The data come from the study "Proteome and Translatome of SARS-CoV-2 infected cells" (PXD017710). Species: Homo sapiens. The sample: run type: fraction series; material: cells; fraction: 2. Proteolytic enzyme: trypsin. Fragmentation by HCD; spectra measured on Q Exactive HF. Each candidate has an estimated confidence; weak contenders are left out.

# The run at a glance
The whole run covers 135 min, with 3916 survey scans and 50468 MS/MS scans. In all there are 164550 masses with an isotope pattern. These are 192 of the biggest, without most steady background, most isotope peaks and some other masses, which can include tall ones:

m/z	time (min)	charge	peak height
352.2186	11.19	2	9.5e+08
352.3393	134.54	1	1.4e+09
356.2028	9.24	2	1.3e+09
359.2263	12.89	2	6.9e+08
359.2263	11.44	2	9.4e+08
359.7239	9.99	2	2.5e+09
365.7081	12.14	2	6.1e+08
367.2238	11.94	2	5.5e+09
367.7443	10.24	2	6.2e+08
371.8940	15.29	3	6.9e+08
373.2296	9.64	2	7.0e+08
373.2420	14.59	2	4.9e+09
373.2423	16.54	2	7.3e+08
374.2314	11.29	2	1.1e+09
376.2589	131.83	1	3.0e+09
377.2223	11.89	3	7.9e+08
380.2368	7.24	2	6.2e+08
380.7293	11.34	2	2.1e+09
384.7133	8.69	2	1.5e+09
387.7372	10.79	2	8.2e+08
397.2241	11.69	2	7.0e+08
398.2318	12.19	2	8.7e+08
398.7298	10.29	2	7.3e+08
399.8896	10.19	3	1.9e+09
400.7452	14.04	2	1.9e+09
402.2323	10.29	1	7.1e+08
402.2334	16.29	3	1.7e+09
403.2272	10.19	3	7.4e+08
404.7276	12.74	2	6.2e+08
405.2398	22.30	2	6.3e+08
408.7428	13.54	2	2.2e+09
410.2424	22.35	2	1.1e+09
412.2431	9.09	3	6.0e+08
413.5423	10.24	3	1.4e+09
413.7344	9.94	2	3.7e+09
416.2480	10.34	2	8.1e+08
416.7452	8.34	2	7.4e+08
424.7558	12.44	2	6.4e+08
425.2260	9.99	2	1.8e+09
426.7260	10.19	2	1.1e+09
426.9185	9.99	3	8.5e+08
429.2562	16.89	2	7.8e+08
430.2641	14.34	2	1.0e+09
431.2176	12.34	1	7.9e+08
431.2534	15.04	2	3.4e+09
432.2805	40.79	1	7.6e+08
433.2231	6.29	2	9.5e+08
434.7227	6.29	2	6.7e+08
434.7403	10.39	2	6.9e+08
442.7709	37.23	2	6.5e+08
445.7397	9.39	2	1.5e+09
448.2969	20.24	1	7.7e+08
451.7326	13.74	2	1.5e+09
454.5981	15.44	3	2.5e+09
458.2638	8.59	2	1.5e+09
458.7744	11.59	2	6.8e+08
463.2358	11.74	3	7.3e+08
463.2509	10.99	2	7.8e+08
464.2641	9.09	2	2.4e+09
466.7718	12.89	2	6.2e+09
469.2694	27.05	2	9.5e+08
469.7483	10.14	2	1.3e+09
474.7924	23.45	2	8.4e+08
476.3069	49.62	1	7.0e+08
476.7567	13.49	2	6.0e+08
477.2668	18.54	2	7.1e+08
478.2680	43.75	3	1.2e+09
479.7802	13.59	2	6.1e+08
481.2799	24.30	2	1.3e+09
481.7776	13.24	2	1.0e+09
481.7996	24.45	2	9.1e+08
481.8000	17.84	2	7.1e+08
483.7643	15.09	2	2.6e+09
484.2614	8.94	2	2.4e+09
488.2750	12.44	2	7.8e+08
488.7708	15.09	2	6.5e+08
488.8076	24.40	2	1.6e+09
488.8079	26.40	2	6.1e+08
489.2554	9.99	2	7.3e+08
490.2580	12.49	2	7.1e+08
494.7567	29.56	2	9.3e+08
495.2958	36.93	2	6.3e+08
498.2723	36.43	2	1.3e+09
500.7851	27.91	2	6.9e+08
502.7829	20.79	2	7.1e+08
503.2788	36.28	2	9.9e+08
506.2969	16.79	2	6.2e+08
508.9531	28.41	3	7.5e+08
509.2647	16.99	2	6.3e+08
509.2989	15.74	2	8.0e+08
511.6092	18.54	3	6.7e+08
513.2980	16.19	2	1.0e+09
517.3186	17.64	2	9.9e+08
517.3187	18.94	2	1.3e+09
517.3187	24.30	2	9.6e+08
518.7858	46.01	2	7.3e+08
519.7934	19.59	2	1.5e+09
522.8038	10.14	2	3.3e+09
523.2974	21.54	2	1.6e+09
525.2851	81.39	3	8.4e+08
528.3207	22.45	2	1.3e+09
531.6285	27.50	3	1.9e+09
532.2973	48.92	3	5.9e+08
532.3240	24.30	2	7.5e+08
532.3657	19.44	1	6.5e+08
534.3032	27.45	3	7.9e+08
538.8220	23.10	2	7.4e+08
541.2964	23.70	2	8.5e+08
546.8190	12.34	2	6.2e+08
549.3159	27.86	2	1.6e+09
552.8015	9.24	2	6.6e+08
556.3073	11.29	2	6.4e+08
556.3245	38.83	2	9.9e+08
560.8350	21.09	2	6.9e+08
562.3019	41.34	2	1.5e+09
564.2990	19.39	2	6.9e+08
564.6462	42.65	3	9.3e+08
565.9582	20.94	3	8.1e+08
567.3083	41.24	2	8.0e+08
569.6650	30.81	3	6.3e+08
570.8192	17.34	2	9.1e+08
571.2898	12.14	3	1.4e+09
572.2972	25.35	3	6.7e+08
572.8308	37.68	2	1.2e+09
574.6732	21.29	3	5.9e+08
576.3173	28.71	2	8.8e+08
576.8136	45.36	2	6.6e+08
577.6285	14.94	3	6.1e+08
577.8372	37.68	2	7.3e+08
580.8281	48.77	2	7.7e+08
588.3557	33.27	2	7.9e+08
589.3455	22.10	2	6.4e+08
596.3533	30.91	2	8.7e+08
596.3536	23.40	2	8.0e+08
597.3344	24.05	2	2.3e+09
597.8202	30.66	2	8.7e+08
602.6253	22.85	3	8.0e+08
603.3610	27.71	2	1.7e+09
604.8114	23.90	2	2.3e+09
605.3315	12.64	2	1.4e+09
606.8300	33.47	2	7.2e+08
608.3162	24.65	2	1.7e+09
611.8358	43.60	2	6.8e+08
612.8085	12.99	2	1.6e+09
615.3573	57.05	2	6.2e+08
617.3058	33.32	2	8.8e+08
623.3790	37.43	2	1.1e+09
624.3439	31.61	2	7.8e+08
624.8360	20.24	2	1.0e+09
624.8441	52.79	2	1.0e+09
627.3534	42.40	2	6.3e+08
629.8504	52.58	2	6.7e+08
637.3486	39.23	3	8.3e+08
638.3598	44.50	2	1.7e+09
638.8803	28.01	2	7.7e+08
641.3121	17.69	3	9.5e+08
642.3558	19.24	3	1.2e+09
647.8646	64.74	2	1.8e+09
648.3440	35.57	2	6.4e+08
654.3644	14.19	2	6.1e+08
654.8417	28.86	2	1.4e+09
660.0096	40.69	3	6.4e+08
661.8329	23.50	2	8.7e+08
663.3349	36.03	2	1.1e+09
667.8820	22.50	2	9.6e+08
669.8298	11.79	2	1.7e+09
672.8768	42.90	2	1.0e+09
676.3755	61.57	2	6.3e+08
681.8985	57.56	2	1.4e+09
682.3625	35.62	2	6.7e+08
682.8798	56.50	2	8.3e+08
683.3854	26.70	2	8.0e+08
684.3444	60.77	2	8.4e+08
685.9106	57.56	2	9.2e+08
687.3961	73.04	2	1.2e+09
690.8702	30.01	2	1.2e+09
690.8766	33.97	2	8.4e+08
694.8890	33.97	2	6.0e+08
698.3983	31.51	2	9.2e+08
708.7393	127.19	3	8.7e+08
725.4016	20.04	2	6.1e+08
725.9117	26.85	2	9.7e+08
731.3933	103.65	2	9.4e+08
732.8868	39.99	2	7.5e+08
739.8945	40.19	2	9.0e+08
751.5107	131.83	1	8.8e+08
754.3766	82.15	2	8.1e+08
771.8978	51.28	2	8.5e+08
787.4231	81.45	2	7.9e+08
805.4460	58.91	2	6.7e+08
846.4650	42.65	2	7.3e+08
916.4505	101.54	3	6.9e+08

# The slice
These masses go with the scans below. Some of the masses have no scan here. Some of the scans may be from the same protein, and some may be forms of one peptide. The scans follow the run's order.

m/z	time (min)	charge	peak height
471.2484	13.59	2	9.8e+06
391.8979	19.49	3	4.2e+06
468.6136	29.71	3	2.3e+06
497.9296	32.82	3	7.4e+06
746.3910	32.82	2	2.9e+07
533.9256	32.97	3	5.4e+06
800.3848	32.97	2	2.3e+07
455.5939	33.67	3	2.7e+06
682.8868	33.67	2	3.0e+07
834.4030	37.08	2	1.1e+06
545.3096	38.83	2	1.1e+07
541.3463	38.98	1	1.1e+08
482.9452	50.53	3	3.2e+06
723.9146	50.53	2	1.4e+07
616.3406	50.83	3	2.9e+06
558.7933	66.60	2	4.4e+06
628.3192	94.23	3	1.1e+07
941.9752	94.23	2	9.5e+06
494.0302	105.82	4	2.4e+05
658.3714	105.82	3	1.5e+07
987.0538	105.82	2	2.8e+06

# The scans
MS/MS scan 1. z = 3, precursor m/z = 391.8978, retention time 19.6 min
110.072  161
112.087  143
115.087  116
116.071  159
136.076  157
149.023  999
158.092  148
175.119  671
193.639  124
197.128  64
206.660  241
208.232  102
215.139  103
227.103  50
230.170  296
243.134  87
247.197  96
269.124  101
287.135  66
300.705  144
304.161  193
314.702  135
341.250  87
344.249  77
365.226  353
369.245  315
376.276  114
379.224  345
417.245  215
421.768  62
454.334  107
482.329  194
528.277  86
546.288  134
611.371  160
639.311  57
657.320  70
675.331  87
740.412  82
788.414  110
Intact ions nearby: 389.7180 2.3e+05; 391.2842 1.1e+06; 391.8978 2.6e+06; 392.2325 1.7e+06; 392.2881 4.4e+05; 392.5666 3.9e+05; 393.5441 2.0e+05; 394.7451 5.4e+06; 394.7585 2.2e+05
Call: [TMT6plex]-RIEELER
Estimated confidence: 45%
Also possible: [TMT6plex]-RLEELER [25%]; [TMT6plex]-RLEEIER [25%]
These differ only by I and L, which have the same mass.
Fragment annotation for the leading candidate:
110.072  161 [unknown]
112.087  143 [Imm-R-NH3]
115.087  116 [unknown]
116.071  159 [unknown]
136.076  157 [unknown]
149.023  999 [unknown]
158.092  148 [y1-NH3]
175.119  671 [y1]
193.639  124 [b1 2+]
197.128  64 [unknown]
206.660  241 [unknown]
208.232  102 [unknown]
215.139  103 [int. IE-CO]
227.103  50 [unknown]
230.170  296 [intact tag]
243.134  87 [int. IE]
247.197  96 [unknown]
269.124  101 [unknown]
287.135  66 [y2-NH3]
300.705  144 [unknown]
304.161  193 [y2]
314.702  135 [b3 2+]
341.250  87 [unknown]
344.249  77 [unknown]
365.226  353 [unknown]
369.245  315 [unknown]
376.276  114 [unknown]
379.224  345 [b4 2+]
417.245  215 [y3]
421.768  62 [unknown]
454.334  107 [unknown]
482.329  194 [b2-NH3]
528.277  86 [y4-H2O]
546.288  134 [y4]
611.371  160 [b3-NH3]
639.311  57 [unknown]
657.320  70 [y5-H2O]
675.331  87 [y5]
740.412  82 [b4-NH3]
788.414  110 [y6]

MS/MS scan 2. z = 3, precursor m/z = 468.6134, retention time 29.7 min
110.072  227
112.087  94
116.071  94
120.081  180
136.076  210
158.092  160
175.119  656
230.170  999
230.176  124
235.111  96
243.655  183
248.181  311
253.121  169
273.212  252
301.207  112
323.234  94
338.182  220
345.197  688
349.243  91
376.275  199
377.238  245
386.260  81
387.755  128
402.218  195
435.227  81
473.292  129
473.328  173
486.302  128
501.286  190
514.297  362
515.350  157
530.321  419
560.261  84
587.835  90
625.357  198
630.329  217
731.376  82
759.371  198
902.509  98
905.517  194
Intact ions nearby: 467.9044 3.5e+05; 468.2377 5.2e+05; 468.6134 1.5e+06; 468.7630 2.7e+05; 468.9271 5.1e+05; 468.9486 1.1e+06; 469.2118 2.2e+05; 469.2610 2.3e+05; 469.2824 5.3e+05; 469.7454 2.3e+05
Call: [TMT6plex]-DGVEIEK[TMT6plex]R
Estimated confidence: 95%
Fragment annotation:
110.072  227 [unknown]
112.087  94 [Imm-R-NH3]
116.071  94 [unknown]
120.081  180 [unknown]
136.076  210 [unknown]
158.092  160 [y1-NH3]
175.119  656 [y1]
230.170  999 [intact tag]
230.176  124 [unknown]
235.111  96 [unknown]
243.655  183 [unknown]
248.181  311 [unknown]
253.121  169 [unknown]
273.212  252 [unknown]
301.207  112 [unknown]
323.234  94 [unknown]
338.182  220 [unknown]
345.197  688 [b1]
349.243  91 [unknown]
376.275  199 [unknown]
377.238  245 [unknown]
386.260  81 [unknown]
387.755  128 [y4 2+]
402.218  195 [b2]
435.227  81 [unknown]
473.292  129 [a3]
473.328  173 [unknown]
486.302  128 [unknown]
501.286  190 [b3]
514.297  362 [unknown]
515.350  157 [y2-NH3]
530.321  419 [y7 2+]
560.261  84 [unknown]
587.835  90 [unknown]
625.357  198 [unknown]
630.329  217 [b4]
731.376  82 [unknown]
759.371  198 [unknown]
902.509  98 [unknown]
905.517  194 [unknown]

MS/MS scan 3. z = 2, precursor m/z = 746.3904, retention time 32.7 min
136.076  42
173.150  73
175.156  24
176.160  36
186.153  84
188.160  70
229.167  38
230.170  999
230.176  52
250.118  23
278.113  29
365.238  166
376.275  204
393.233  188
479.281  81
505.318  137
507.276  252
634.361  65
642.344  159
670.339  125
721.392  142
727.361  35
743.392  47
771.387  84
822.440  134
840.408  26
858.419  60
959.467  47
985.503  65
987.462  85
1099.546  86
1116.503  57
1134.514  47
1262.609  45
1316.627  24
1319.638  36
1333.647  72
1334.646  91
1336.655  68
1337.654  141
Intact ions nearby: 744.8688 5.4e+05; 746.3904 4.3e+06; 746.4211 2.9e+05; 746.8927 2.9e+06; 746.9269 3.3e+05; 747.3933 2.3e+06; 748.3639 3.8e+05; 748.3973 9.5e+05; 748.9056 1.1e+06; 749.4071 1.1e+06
Call: [TMT6plex]-YNYTSEEK[TMT6plex]
Estimated confidence: 99%
Fragment annotation:
136.076  42 [Imm-Y]
173.150  73 [unknown]
175.156  24 [unknown]
176.160  36 [unknown]
186.153  84 [unknown]
188.160  70 [unknown]
229.167  38 [unknown]
230.170  999 [intact tag]
230.176  52 [unknown]
250.118  23 [int. NY-CO]
278.113  29 [int. NY]
365.238  166 [a1]
376.275  204 [y1]
393.233  188 [b1]
479.281  81 [a2]
505.318  137 [y2]
507.276  252 [b2]
634.361  65 [y3]
642.344  159 [a3]
670.339  125 [b3]
721.392  142 [y4]
727.361  35 [unknown]
743.392  47 [a4]
771.387  84 [b4]
822.440  134 [y5]
840.408  26 [b5-H2O]
858.419  60 [b5]
959.467  47 [a6]
985.503  65 [y6]
987.462  85 [b6]
1099.546  86 [y7]
1116.503  57 [b7]
1134.514  47 [unknown]
1262.609  45 [unknown]
1316.627  24 [unknown]
1319.638  36 [unknown]
1333.647  72 [unknown]
1334.646  91 [unknown]
1336.655  68 [unknown]
1337.654  141 [unknown]

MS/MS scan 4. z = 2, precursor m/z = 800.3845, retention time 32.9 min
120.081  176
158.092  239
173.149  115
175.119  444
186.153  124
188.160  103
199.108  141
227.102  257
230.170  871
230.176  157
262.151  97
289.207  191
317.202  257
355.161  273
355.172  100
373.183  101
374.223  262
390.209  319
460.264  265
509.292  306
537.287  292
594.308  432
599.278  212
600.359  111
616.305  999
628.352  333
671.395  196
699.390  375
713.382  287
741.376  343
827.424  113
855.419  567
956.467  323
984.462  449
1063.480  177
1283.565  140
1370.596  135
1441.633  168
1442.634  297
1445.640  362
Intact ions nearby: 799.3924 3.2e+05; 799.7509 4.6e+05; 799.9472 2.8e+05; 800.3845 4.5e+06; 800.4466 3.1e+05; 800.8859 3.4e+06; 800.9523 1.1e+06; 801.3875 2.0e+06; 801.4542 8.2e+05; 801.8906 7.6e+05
Call: [TMT6plex]-SGYGFNEPEQSR
Estimated confidence: 99%
Fragment annotation:
120.081  176 [Imm-F]
158.092  239 [y1-NH3]
173.149  115 [unknown]
175.119  444 [y1]
186.153  124 [unknown]
188.160  103 [unknown]
199.108  141 [int. EP-CO]
227.102  257 [int. EP]
230.170  871 [intact tag]
230.176  157 [unknown]
262.151  97 [y2]
289.207  191 [a1]
317.202  257 [b1]
355.161  273 [int. PEQ]
355.172  100 [unknown]
373.183  101 [unknown]
374.223  262 [b2]
390.209  319 [y3]
460.264  265 [unknown]
509.292  306 [a3]
537.287  292 [b3]
594.308  432 [b4]
599.278  212 [y5-NH3]
600.359  111 [unknown]
616.305  999 [y5]
628.352  333 [unknown]
671.395  196 [unknown]
699.390  375 [unknown]
713.382  287 [a5]
741.376  343 [b5]
827.424  113 [a6]
855.419  567 [b6]
956.467  323 [a7]
984.462  449 [b7]
1063.480  177 [y9]
1283.565  140 [y11]
1370.596  135 [unknown]
1441.633  168 [unknown]
1442.634  297 [unknown]
1445.640  362 [unknown]

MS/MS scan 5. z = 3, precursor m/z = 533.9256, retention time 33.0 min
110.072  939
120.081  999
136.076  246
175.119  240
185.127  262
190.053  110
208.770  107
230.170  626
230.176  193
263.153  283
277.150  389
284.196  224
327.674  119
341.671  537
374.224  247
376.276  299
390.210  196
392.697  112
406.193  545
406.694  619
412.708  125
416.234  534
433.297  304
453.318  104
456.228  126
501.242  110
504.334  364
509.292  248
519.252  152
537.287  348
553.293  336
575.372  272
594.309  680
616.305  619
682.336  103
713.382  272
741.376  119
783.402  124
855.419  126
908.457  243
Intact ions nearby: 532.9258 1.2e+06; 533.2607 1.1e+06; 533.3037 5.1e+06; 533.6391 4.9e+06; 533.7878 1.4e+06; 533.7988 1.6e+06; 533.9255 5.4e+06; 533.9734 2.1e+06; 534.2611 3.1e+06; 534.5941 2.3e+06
Same neutral mass as scan 4, at another charge and at about the same time. Recurring here: that scan's b2, b3, b4, b5, b6, y1, y3 and y5.
Call: [TMT6plex]-SGYGFNEPEQSR
Estimated confidence: 99%
Fragment annotation:
110.072  939 [unknown]
120.081  999 [Imm-F]
136.076  246 [Imm-Y]
175.119  240 [y1]
185.127  262 [unknown]
190.053  110 [unknown]
208.770  107 [unknown]
230.170  626 [intact tag]
230.176  193 [unknown]
263.153  283 [unknown]
277.150  389 [unknown]
284.196  224 [unknown]
327.674  119 [unknown]
341.671  537 [unknown]
374.224  247 [b2]
376.276  299 [unknown]
390.210  196 [y3]
392.697  112 [unknown]
406.193  545 [unknown]
406.694  619 [unknown]
412.708  125 [unknown]
416.234  534 [unknown]
433.297  304 [unknown]
453.318  104 [unknown]
456.228  126 [unknown]
501.242  110 [y4-H2O]
504.334  364 [unknown]
509.292  248 [a3]
519.252  152 [y4]
537.287  348 [b3]
553.293  336 [unknown]
575.372  272 [unknown]
594.309  680 [b4]
616.305  619 [y5]
682.336  103 [unknown]
713.382  272 [a5]
741.376  119 [b5]
783.402  124 [unknown]
855.419  126 [b6]
908.457  243 [unknown]

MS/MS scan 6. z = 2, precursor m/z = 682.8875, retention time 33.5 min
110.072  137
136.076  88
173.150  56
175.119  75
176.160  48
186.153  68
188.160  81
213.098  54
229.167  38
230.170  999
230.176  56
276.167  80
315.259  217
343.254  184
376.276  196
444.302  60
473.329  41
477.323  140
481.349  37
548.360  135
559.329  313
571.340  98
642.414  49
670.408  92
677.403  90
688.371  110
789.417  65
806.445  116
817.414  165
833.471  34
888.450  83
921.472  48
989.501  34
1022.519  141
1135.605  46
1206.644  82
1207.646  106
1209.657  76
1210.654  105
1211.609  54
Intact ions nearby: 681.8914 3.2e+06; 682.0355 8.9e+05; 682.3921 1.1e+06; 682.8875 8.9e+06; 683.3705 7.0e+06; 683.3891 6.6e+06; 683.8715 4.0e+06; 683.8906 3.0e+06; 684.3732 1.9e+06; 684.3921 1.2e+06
Call: [TMT6plex]-ITDEEATK[TMT6plex]
Estimated confidence: 99%
Fragment annotation:
110.072  137 [unknown]
136.076  88 [unknown]
173.150  56 [unknown]
175.119  75 [unknown]
176.160  48 [unknown]
186.153  68 [unknown]
188.160  81 [unknown]
213.098  54 [unknown]
229.167  38 [unknown]
230.170  999 [intact tag]
230.176  56 [unknown]
276.167  80 [unknown]
315.259  217 [a1]
343.254  184 [b1]
376.276  196 [y1]
444.302  60 [b2]
473.329  41 [unknown]
477.323  140 [y2]
481.349  37 [unknown]
548.360  135 [y3]
559.329  313 [b3]
571.340  98 [unknown]
642.414  49 [unknown]
670.408  92 [unknown]
677.403  90 [y4]
688.371  110 [b4]
789.417  65 [y5-NH3]
806.445  116 [y5]
817.414  165 [b5]
833.471  34 [unknown]
888.450  83 [b6]
921.472  48 [y6]
989.501  34 [b7]
1022.519  141 [y7]
1135.605  46 [unknown]
1206.644  82 [unknown]
1207.646  106 [unknown]
1209.657  76 [unknown]
1210.654  105 [unknown]
1211.609  54 [unknown]

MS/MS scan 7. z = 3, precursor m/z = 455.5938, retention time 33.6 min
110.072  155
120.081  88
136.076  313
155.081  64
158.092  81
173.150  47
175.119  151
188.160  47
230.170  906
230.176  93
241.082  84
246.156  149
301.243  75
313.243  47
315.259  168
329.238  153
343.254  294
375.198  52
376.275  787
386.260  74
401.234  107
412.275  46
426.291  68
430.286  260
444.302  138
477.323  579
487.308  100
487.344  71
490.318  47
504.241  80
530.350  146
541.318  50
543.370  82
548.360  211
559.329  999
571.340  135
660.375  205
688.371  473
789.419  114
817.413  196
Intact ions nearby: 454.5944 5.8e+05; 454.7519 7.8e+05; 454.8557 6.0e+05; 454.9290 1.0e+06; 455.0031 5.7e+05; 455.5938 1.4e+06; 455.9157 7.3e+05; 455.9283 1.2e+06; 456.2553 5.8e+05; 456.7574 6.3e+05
Same neutral mass as scan 6, in a different charge state and at about the same time. Shared peaks include scan 6's b1, b2, b3, b4, b5, y1, y2 and y3.
Call: [TMT6plex]-ITDEEATK[TMT6plex]
Estimated confidence: 99%
Fragment annotation:
110.072  155 [unknown]
120.081  88 [unknown]
136.076  313 [unknown]
155.081  64 [unknown]
158.092  81 [unknown]
173.150  47 [unknown]
175.119  151 [unknown]
188.160  47 [unknown]
230.170  906 [intact tag]
230.176  93 [unknown]
241.082  84 [unknown]
246.156  149 [unknown]
301.243  75 [unknown]
313.243  47 [unknown]
315.259  168 [a1]
329.238  153 [unknown]
343.254  294 [b1]
375.198  52 [unknown]
376.275  787 [y1]
386.260  74 [unknown]
401.234  107 [unknown]
412.275  46 [unknown]
426.291  68 [b2-H2O]
430.286  260 [unknown]
444.302  138 [b2]
477.323  579 [y2]
487.308  100 [unknown]
487.344  71 [unknown]
490.318  47 [unknown]
504.241  80 [unknown]
530.350  146 [y3-H2O]
541.318  50 [b3-H2O]
543.370  82 [unknown]
548.360  211 [y3]
559.329  999 [b3]
571.340  135 [unknown]
660.375  205 [y4-NH3]
688.371  473 [b4]
789.419  114 [y5-NH3]
817.413  196 [b5]

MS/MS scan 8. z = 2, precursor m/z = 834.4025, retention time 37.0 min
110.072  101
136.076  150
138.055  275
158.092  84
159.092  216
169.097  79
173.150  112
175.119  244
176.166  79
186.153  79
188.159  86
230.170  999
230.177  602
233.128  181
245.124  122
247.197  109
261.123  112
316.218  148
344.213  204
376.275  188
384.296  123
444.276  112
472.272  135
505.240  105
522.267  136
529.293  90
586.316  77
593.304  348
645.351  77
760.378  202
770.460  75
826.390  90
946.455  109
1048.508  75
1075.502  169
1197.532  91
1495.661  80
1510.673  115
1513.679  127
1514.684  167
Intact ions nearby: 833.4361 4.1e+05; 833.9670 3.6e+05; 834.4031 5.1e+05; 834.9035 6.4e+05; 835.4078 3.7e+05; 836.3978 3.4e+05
Call: [TMT6plex]-NQGGSSWEAPYSR
Estimated confidence: 99%
Fragment annotation:
110.072  101 [unknown]
136.076  150 [Imm-Y]
138.055  275 [unknown]
158.092  84 [y1-NH3]
159.092  216 [Imm-W]
169.097  79 [unknown]
173.150  112 [unknown]
175.119  244 [y1]
176.166  79 [unknown]
186.153  79 [unknown]
188.159  86 [unknown]
230.170  999 [intact tag]
230.177  602 [unknown]
233.128  181 [unknown]
245.124  122 [y2-NH3]
247.197  109 [unknown]
261.123  112 [unknown]
316.218  148 [a1]
344.213  204 [b1]
376.275  188 [unknown]
384.296  123 [unknown]
444.276  112 [a2]
472.272  135 [b2]
505.240  105 [y4-NH3]
522.267  136 [y4]
529.293  90 [b3]
586.316  77 [b4]
593.304  348 [y5]
645.351  77 [unknown]
760.378  202 [b6]
770.460  75 [unknown]
826.390  90 [unknown]
946.455  109 [b7]
1048.508  75 [unknown]
1075.502  169 [b8]
1197.532  91 [unknown]
1495.661  80 [unknown]
1510.673  115 [unknown]
1513.679  127 [unknown]
1514.684  167 [unknown]

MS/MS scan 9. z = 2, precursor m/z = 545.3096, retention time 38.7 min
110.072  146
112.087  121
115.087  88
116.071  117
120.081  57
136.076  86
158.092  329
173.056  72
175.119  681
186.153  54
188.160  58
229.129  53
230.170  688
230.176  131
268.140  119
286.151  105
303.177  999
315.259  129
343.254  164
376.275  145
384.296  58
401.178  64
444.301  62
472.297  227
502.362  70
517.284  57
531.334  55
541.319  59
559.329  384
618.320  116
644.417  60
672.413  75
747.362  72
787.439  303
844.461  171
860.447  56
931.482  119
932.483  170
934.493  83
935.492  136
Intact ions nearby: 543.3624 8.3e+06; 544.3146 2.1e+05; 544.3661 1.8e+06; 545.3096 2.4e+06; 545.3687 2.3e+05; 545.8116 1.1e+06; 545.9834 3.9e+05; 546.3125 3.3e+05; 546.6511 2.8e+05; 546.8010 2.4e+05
Call: [TMT6plex]-LESIDGAR
Estimated confidence: 99%
Fragment annotation:
110.072  146 [unknown]
112.087  121 [Imm-R-NH3]
115.087  88 [unknown]
116.071  117 [unknown]
120.081  57 [unknown]
136.076  86 [unknown]
158.092  329 [y1-NH3]
173.056  72 [int. DG]
175.119  681 [y1]
186.153  54 [unknown]
188.160  58 [unknown]
229.129  53 [y2-NH3]
230.170  688 [intact tag]
230.176  131 [unknown]
268.140  119 [unknown]
286.151  105 [y3-NH3]
303.177  999 [y3]
315.259  129 [a1]
343.254  164 [b1]
376.275  145 [unknown]
384.296  58 [unknown]
401.178  64 [y4-NH3]
444.301  62 [a2]
472.297  227 [b2]
502.362  70 [unknown]
517.284  57 [unknown]
531.334  55 [a3]
541.319  59 [b3-H2O]
559.329  384 [b3]
618.320  116 [y6]
644.417  60 [a4]
672.413  75 [b4]
747.362  72 [y7]
787.439  303 [b5]
844.461  171 [b6]
860.447  56 [unknown]
931.482  119 [unknown]
932.483  170 [unknown]
934.493  83 [unknown]
935.492  136 [unknown]

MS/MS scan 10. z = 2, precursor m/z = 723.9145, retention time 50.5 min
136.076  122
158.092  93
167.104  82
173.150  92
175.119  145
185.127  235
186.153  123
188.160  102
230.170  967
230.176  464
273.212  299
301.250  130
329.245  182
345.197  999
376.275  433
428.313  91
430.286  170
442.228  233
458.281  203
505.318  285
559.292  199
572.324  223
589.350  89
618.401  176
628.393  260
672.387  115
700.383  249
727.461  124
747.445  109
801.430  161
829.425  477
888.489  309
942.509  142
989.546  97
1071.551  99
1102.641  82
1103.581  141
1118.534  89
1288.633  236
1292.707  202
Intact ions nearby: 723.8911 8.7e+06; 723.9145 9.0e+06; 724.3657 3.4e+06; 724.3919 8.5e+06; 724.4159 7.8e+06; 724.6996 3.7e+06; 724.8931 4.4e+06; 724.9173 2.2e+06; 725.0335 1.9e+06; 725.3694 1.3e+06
Call: [TMT6plex]-DLNQEIEK[TMT6plex]
Estimated confidence: 99%
Fragment annotation:
136.076  122 [unknown]
158.092  93 [unknown]
167.104  82 [unknown]
173.150  92 [unknown]
175.119  145 [unknown]
185.127  235 [unknown]
186.153  123 [unknown]
188.160  102 [unknown]
230.170  967 [intact tag]
230.176  464 [unknown]
273.212  299 [unknown]
301.250  130 [unknown]
329.245  182 [unknown]
345.197  999 [b1]
376.275  433 [y1]
428.313  91 [unknown]
430.286  170 [a2]
442.228  233 [unknown]
458.281  203 [b2]
505.318  285 [y2]
559.292  199 [unknown]
572.324  223 [b3]
589.350  89 [unknown]
618.401  176 [y3]
628.393  260 [unknown]
672.387  115 [a4]
700.383  249 [b4]
727.461  124 [unknown]
747.445  109 [y4]
801.430  161 [a5]
829.425  477 [b5]
888.489  309 [unknown]
942.509  142 [b6]
989.546  97 [y6]
1071.551  99 [b7]
1102.641  82 [unknown]
1103.581  141 [unknown]
1118.534  89 [unknown]
1288.633  236 [unknown]
1292.707  202 [unknown]

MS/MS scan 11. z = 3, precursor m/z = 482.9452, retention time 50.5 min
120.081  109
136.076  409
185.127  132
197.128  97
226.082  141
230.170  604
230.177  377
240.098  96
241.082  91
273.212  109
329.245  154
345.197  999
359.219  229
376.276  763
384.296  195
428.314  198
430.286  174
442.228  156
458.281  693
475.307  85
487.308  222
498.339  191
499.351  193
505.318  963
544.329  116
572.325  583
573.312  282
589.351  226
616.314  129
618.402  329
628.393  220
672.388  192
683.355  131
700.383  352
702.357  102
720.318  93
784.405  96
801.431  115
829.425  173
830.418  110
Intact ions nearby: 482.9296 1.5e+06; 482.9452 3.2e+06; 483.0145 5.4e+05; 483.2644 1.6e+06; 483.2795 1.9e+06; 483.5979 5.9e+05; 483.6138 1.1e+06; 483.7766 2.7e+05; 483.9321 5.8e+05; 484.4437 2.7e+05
The same neutral mass as scan 10, at another charge and at about the same time. Shared peaks include that scan's b1, b2, b3, b4, b5, y1, y2 and y3.
Call: [TMT6plex]-DLNQEIEK[TMT6plex]
Estimated confidence: 99%
Fragment annotation:
120.081  109 [unknown]
136.076  409 [unknown]
185.127  132 [unknown]
197.128  97 [unknown]
226.082  141 [unknown]
230.170  604 [intact tag]
230.177  377 [unknown]
240.098  96 [unknown]
241.082  91 [unknown]
273.212  109 [unknown]
329.245  154 [unknown]
345.197  999 [b1]
359.219  229 [unknown]
376.276  763 [y1]
384.296  195 [unknown]
428.314  198 [unknown]
430.286  174 [a2]
442.228  156 [unknown]
458.281  693 [b2]
475.307  85 [unknown]
487.308  222 [y2-H2O]
498.339  191 [unknown]
499.351  193 [unknown]
505.318  963 [y2]
544.329  116 [a3]
572.325  583 [b3]
573.312  282 [unknown]
589.351  226 [unknown]
616.314  129 [unknown]
618.402  329 [y3]
628.393  220 [unknown]
672.388  192 [a4]
683.355  131 [b4-NH3]
700.383  352 [b4]
702.357  102 [unknown]
720.318  93 [unknown]
784.405  96 [unknown]
801.431  115 [a5]
829.425  173 [b5]
830.418  110 [unknown]

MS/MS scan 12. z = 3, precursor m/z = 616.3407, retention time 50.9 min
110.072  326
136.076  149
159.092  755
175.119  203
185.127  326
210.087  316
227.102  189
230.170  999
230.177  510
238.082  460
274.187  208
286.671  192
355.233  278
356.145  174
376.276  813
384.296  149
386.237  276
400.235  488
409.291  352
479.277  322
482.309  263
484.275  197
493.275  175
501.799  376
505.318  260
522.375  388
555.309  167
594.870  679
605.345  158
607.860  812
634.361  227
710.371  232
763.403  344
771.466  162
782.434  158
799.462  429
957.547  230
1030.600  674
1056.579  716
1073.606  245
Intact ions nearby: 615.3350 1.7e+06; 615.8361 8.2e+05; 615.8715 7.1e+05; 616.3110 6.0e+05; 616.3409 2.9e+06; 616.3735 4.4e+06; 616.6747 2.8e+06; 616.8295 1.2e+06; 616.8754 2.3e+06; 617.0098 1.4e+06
Call: [TMT6plex]-RGEVQWVEEEK[TMT6plex]
Estimated confidence: 99%
Fragment annotation:
110.072  326 [unknown]
136.076  149 [unknown]
159.092  755 [Imm-W]
175.119  203 [unknown]
185.127  326 [unknown]
210.087  316 [unknown]
227.102  189 [unknown]
230.170  999 [intact tag]
230.177  510 [unknown]
238.082  460 [unknown]
274.187  208 [unknown]
286.671  192 [b3 2+]
355.233  278 [unknown]
356.145  174 [unknown]
376.276  813 [y1]
384.296  149 [unknown]
386.237  276 [unknown]
400.235  488 [b5 2+]
409.291  352 [unknown]
479.277  322 [unknown]
482.309  263 [unknown]
484.275  197 [unknown]
493.275  175 [b6 2+]
501.799  376 [unknown]
505.318  260 [y2]
522.375  388 [unknown]
555.309  167 [b3-NH3]
594.870  679 [unknown]
605.345  158 [unknown]
607.860  812 [unknown]
634.361  227 [y3]
710.371  232 [unknown]
763.403  344 [y4]
771.466  162 [a5]
782.434  158 [b5-NH3]
799.462  429 [b5]
957.547  230 [unknown]
1030.600  674 [unknown]
1056.579  716 [unknown]
1073.606  245 [unknown]

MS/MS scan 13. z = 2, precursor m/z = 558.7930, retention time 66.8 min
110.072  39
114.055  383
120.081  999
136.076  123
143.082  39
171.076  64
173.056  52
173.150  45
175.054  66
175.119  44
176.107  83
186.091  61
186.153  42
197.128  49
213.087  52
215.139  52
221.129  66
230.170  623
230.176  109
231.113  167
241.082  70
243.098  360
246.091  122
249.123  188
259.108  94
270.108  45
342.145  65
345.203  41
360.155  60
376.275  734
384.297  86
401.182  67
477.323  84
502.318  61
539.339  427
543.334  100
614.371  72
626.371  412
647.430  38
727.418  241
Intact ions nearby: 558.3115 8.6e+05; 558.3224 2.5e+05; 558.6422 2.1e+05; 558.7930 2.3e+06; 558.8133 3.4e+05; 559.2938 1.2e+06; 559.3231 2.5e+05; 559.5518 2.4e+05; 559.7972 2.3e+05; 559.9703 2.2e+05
Call: [Acetyl]-AEFTSYK[TMT6plex]
Estimated confidence: 99%
Fragment annotation:
110.072  39 [unknown]
114.055  383 [b1]
120.081  999 [Imm-F]
136.076  123 [Imm-Y]
143.082  39 [unknown]
171.076  64 [unknown]
173.056  52 [unknown]
173.150  45 [unknown]
175.054  66 [unknown]
175.119  44 [unknown]
176.107  83 [unknown]
186.091  61 [unknown]
186.153  42 [unknown]
197.128  49 [unknown]
213.087  52 [unknown]
215.139  52 [unknown]
221.129  66 [int. FT-CO]
230.170  623 [intact tag]
230.176  109 [unknown]
231.113  167 [int. FT-H2O]
241.082  70 [unknown]
243.098  360 [b2]
246.091  122 [unknown]
249.123  188 [int. FT]
259.108  94 [unknown]
270.108  45 [unknown]
342.145  65 [unknown]
345.203  41 [unknown]
360.155  60 [unknown]
376.275  734 [y1]
384.297  86 [unknown]
401.182  67 [unknown]
477.323  84 [unknown]
502.318  61 [unknown]
539.339  427 [y2]
543.334  100 [unknown]
614.371  72 [unknown]
626.371  412 [y3]
647.430  38 [unknown]
727.418  241 [y4]

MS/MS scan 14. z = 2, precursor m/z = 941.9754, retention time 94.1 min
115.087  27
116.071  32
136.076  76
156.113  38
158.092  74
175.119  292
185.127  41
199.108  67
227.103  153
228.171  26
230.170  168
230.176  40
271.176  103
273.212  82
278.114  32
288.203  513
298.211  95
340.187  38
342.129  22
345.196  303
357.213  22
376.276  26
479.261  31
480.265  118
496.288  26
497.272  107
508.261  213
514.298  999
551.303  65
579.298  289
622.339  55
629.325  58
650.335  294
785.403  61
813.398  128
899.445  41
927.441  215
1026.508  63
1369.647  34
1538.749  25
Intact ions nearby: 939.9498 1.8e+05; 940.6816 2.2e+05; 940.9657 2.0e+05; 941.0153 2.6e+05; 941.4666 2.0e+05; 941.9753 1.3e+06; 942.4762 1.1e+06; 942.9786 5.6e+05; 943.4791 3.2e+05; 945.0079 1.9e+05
Call: [TMT6plex]-DYAAYNVLDDPELR
Estimated confidence: 99%
Fragment annotation:
115.087  27 [unknown]
116.071  32 [unknown]
136.076  76 [Imm-Y]
156.113  38 [unknown]
158.092  74 [y1-NH3]
175.119  292 [y1]
185.127  41 [unknown]
199.108  67 [int. PE-CO]
227.103  153 [int. PE]
228.171  26 [unknown]
230.170  168 [intact tag]
230.176  40 [unknown]
271.176  103 [y2-NH3]
273.212  82 [unknown]
278.114  32 [int. YN]
288.203  513 [y2]
298.211  95 [unknown]
340.187  38 [int. PEL]
342.129  22 [int. DPE]
345.196  303 [b1]
357.213  22 [unknown]
376.276  26 [unknown]
479.261  31 [unknown]
480.265  118 [a2]
496.288  26 [y4-H2O]
497.272  107 [y4-NH3]
508.261  213 [b2]
514.298  999 [y4]
551.303  65 [a3]
579.298  289 [b3]
622.339  55 [a4]
629.325  58 [y5]
650.335  294 [b4]
785.403  61 [a5]
813.398  128 [b5]
899.445  41 [a6]
927.441  215 [b6]
1026.508  63 [b7]
1369.647  34 [b10]
1538.749  25 [y13]

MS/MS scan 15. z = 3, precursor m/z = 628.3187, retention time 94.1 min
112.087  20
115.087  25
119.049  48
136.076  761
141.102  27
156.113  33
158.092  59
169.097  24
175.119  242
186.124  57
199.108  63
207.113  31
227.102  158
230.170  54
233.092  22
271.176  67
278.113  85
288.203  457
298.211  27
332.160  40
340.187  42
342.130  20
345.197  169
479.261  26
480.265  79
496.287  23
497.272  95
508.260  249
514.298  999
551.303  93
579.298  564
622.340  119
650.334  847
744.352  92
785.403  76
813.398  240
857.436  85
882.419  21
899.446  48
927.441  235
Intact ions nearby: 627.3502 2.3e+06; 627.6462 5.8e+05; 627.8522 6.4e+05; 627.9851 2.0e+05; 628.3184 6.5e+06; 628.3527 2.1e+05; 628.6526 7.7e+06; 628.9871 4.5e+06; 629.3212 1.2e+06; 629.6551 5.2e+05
Same neutral mass as scan 14, in a different charge state and at about the same time. Recurring here: that scan's b2, b3, b4, b5, b6, y1, y2 and y4.
Call: [TMT6plex]-DYAAYNVLDDPELR
Estimated confidence: 99%
Fragment annotation:
112.087  20 [Imm-R-NH3]
115.087  25 [unknown]
119.049  48 [unknown]
136.076  761 [Imm-Y]
141.102  27 [unknown]
156.113  33 [unknown]
158.092  59 [y1-NH3]
169.097  24 [unknown]
175.119  242 [y1]
186.124  57 [unknown]
199.108  63 [int. PE-CO]
207.113  31 [unknown]
227.102  158 [int. PE]
230.170  54 [intact tag]
233.092  22 [unknown]
271.176  67 [y2-NH3]
278.113  85 [int. YN]
288.203  457 [y2]
298.211  27 [unknown]
332.160  40 [unknown]
340.187  42 [int. PEL]
342.130  20 [int. DPE]
345.197  169 [b1]
479.261  26 [unknown]
480.265  79 [a2]
496.287  23 [y4-H2O]
497.272  95 [y4-NH3]
508.260  249 [b2]
514.298  999 [y4]
551.303  93 [a3]
579.298  564 [b3]
622.340  119 [a4]
650.334  847 [b4]
744.352  92 [y6]
785.403  76 [a5]
813.398  240 [b5]
857.436  85 [y7]
882.419  21 [unknown]
899.446  48 [a6]
927.441  235 [b6]

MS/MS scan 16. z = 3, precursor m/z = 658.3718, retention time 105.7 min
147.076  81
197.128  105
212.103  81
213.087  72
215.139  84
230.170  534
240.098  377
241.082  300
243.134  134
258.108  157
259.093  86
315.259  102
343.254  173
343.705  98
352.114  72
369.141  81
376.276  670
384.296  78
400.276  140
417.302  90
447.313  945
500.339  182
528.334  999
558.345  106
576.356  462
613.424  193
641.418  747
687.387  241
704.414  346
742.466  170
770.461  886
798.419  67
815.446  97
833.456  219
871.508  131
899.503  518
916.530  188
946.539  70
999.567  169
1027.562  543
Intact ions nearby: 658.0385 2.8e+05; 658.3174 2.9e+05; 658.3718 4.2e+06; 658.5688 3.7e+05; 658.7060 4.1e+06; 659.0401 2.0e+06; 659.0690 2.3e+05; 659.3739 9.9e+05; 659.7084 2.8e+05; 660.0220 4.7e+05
Call: [TMT6plex]-IGQLEEQLEQEAK[TMT6plex]
Estimated confidence: 99%
Fragment annotation:
147.076  81 [unknown]
197.128  105 [unknown]
212.103  81 [unknown]
213.087  72 [unknown]
215.139  84 [int. LE-CO]
230.170  534 [intact tag]
240.098  377 [int. EQ-H2O]
241.082  300 [int. EE-H2O]
243.134  134 [int. LE]
258.108  157 [int. EQ]
259.093  86 [int. EE]
315.259  102 [a1]
343.254  173 [b1]
343.705  98 [y4-H2O 2+]
352.114  72 [unknown]
369.141  81 [unknown]
376.276  670 [y1]
384.296  78 [unknown]
400.276  140 [b2]
417.302  90 [unknown]
447.313  945 [y2]
500.339  182 [a3]
528.334  999 [b3]
558.345  106 [y3-H2O]
576.356  462 [y3]
613.424  193 [a4]
641.418  747 [b4]
687.387  241 [y4-NH3]
704.414  346 [y4]
742.466  170 [a5]
770.461  886 [b5]
798.419  67 [unknown]
815.446  97 [y5-H2O]
833.456  219 [y5]
871.508  131 [a6]
899.503  518 [b6]
916.530  188 [unknown]
946.539  70 [y6]
999.567  169 [a7]
1027.562  543 [b7]

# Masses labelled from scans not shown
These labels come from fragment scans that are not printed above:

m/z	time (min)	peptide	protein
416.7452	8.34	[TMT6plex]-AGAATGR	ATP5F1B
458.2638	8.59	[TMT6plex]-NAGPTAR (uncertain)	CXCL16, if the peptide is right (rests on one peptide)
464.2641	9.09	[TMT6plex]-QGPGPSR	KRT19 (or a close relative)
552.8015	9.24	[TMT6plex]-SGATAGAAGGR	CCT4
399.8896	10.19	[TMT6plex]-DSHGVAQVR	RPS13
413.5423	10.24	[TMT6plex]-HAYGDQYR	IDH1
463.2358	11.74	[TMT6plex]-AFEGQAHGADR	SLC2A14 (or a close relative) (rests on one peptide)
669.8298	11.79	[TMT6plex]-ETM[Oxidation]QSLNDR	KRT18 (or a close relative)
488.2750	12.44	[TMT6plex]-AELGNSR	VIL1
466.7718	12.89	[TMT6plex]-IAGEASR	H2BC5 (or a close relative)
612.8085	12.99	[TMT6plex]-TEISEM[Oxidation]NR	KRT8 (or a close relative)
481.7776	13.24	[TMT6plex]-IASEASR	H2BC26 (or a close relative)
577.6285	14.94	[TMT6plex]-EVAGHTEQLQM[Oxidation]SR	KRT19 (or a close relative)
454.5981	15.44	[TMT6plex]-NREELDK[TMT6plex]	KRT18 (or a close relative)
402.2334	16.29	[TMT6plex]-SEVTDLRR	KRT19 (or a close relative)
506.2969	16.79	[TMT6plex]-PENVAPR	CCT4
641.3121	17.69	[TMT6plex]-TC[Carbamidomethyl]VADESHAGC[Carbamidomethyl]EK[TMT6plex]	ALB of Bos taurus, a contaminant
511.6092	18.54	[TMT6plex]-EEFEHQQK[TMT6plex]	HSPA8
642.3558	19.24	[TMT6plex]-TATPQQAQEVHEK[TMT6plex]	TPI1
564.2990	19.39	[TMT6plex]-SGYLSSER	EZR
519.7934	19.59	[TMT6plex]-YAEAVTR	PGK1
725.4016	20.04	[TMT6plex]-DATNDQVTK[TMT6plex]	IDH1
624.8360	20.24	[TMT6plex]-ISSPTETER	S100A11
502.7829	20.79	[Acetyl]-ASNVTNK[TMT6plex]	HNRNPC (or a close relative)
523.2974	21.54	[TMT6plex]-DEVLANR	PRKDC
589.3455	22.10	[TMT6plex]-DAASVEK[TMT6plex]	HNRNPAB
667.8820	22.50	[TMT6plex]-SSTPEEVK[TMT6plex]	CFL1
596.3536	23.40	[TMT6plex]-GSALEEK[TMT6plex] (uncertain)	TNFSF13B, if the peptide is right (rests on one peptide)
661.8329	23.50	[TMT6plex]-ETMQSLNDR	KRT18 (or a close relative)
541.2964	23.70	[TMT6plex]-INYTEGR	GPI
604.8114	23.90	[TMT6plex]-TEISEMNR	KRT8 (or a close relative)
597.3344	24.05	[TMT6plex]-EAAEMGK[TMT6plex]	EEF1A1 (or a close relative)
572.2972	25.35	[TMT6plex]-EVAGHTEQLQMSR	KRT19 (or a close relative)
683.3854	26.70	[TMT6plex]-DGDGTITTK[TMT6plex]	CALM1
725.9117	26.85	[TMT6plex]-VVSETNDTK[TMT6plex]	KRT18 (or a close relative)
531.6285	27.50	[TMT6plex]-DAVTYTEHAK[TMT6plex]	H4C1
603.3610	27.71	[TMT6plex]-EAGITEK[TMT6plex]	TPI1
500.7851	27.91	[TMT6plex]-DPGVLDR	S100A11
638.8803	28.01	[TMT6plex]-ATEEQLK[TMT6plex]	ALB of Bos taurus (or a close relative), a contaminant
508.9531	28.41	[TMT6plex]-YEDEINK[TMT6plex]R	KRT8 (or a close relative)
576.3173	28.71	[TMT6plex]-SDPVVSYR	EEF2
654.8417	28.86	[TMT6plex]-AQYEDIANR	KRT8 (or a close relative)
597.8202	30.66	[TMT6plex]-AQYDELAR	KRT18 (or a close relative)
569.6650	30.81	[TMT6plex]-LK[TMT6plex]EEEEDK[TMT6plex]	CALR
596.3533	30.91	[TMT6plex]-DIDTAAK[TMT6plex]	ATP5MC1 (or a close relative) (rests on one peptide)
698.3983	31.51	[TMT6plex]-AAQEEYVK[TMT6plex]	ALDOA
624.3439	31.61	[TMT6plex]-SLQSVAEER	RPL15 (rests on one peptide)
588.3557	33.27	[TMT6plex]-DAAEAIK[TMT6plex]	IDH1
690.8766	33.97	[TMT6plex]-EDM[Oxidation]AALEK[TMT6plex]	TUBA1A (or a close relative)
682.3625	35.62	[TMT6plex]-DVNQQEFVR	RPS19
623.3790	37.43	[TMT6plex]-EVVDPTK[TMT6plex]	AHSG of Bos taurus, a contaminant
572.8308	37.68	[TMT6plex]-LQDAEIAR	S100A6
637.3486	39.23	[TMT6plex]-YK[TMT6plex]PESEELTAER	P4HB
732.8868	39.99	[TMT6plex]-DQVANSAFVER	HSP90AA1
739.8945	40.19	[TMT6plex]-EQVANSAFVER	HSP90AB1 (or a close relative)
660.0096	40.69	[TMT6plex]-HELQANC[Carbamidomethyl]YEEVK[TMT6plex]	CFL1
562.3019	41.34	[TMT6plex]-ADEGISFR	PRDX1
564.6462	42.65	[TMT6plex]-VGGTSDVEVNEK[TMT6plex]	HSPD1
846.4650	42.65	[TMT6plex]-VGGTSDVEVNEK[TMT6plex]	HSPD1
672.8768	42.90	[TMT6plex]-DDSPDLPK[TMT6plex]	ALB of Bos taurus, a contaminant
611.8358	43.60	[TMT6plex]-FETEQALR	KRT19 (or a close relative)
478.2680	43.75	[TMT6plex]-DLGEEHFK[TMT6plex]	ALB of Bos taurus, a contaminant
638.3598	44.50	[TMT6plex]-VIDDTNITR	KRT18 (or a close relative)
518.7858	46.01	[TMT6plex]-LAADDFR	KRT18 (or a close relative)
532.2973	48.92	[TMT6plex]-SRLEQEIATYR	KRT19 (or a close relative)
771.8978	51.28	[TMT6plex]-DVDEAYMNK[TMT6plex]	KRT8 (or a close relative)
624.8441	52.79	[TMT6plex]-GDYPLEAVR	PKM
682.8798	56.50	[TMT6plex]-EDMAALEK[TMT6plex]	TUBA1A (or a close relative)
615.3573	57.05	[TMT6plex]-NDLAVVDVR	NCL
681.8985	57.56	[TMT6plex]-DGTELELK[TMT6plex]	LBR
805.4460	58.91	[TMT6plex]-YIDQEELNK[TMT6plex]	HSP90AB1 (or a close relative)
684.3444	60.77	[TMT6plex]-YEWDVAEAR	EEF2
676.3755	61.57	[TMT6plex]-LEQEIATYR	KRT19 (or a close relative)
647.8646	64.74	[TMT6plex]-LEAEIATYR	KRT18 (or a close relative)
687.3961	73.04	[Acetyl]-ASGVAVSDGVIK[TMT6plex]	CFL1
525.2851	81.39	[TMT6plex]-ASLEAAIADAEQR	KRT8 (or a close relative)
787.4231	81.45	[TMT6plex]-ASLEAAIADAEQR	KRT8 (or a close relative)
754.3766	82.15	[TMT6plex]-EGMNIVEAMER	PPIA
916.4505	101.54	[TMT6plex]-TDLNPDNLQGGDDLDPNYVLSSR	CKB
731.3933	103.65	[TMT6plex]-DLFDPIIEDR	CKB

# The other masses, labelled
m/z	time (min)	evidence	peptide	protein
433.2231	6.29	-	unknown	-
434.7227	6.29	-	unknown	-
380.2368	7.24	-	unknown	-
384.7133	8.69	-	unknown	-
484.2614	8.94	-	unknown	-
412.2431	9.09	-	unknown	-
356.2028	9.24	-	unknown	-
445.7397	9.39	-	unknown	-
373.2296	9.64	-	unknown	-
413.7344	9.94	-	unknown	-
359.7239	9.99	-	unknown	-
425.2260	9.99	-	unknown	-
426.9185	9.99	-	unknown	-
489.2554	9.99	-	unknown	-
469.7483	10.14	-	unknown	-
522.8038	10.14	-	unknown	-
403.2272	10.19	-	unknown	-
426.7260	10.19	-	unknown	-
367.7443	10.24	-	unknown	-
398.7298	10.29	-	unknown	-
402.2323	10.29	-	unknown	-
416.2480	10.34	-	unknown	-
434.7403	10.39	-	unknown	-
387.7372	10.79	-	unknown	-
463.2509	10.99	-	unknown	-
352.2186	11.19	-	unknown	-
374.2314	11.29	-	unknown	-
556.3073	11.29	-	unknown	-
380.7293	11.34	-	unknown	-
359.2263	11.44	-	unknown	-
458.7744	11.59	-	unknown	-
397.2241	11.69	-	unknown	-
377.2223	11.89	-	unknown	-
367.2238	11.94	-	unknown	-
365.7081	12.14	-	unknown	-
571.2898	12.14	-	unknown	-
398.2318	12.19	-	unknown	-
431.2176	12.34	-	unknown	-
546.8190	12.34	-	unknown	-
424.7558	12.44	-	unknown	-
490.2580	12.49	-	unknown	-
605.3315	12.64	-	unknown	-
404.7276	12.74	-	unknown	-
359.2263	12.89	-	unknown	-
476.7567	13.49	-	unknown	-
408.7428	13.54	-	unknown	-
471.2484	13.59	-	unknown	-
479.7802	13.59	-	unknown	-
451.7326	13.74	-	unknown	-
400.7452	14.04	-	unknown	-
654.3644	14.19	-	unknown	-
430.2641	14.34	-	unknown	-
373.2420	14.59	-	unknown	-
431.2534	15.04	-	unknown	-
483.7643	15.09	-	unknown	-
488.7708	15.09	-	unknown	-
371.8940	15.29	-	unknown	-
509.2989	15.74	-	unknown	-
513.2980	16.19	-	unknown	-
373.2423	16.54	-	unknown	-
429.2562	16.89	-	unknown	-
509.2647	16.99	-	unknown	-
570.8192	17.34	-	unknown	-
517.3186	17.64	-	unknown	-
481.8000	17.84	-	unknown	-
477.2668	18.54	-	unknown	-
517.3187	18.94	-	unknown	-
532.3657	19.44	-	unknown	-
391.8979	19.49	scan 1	[TMT6plex]-RIEELER (I or L uncertain)	TTN (or a close relative)
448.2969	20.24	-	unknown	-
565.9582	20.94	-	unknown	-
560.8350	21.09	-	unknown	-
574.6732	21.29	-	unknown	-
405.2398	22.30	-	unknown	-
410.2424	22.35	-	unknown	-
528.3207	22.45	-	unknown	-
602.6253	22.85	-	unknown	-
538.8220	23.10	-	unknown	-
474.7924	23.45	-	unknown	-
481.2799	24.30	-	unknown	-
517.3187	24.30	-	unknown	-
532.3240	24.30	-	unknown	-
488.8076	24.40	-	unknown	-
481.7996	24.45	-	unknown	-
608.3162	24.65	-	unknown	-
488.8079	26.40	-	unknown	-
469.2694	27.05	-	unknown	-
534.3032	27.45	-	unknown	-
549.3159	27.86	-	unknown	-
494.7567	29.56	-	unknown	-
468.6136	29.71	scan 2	[TMT6plex]-DGVEIEK[TMT6plex]R	TTN
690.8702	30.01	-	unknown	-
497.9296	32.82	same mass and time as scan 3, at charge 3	[TMT6plex]-YNYTSEEK[TMT6plex]	CYFIP1 (or a close relative)
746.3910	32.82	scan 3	[TMT6plex]-YNYTSEEK[TMT6plex]	CYFIP1 (or a close relative)
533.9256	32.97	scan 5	[TMT6plex]-SGYGFNEPEQSR	ZNF326
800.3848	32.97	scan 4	[TMT6plex]-SGYGFNEPEQSR	ZNF326
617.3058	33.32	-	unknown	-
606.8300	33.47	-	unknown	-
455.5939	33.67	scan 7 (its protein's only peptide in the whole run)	[TMT6plex]-ITDEEATK[TMT6plex]	PFKM (rests on one peptide)
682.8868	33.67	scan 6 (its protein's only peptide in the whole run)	[TMT6plex]-ITDEEATK[TMT6plex]	PFKM (rests on one peptide)
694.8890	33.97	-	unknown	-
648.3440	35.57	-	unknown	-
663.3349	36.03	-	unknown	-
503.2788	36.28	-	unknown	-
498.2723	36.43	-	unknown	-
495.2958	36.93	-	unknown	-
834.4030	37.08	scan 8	[TMT6plex]-NQGGSSWEAPYSR	ZNF326
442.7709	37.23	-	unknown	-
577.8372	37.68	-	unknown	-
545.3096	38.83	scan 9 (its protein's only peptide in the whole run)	[TMT6plex]-LESIDGAR	GATD1 (rests on one peptide)
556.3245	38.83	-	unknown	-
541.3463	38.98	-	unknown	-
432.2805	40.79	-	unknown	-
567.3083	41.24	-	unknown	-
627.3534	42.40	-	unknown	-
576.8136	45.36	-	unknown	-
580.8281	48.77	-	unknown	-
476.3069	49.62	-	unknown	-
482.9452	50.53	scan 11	[TMT6plex]-DLNQEIEK[TMT6plex]	LUZP1
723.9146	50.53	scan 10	[TMT6plex]-DLNQEIEK[TMT6plex]	LUZP1
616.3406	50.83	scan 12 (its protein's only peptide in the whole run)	[TMT6plex]-RGEVQWVEEEK[TMT6plex]	KIF16B (rests on one peptide)
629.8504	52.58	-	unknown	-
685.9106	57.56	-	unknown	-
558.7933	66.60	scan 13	[Acetyl]-AEFTSYK[TMT6plex]	LUZP1
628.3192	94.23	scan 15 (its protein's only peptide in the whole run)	[TMT6plex]-DYAAYNVLDDPELR	GLRX5 (rests on one peptide)
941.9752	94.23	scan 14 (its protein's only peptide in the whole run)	[TMT6plex]-DYAAYNVLDDPELR	GLRX5 (rests on one peptide)
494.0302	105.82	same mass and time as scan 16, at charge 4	[TMT6plex]-IGQLEEQLEQEAK[TMT6plex]	MYH10
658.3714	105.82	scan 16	[TMT6plex]-IGQLEEQLEQEAK[TMT6plex]	MYH10
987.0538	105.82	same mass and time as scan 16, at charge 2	[TMT6plex]-IGQLEEQLEQEAK[TMT6plex]	MYH10
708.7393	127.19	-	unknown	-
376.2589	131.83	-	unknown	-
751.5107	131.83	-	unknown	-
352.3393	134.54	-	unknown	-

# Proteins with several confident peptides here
- Scans 1 and 2: 2 peptides of Titin (TTN, Q8WZ42). These scans cover residues 1815-1821 and 28922-28929 of its 34350 residues. 1 of the peptides could also come from a close relative.
- Scans 4, 5 and 8: 2 peptides of DBIRD complex subunit ZNF326 (ZNF326, Q5BKZ1). These scans cover residues 91-102 and 126-138 of its 582 residues.
- Scans 10, 11 and 13: 2 peptides of Leucine zipper protein 1 (LUZP1, Q86V48). These scans cover residues 2-8 and 290-297 of its 1076 residues.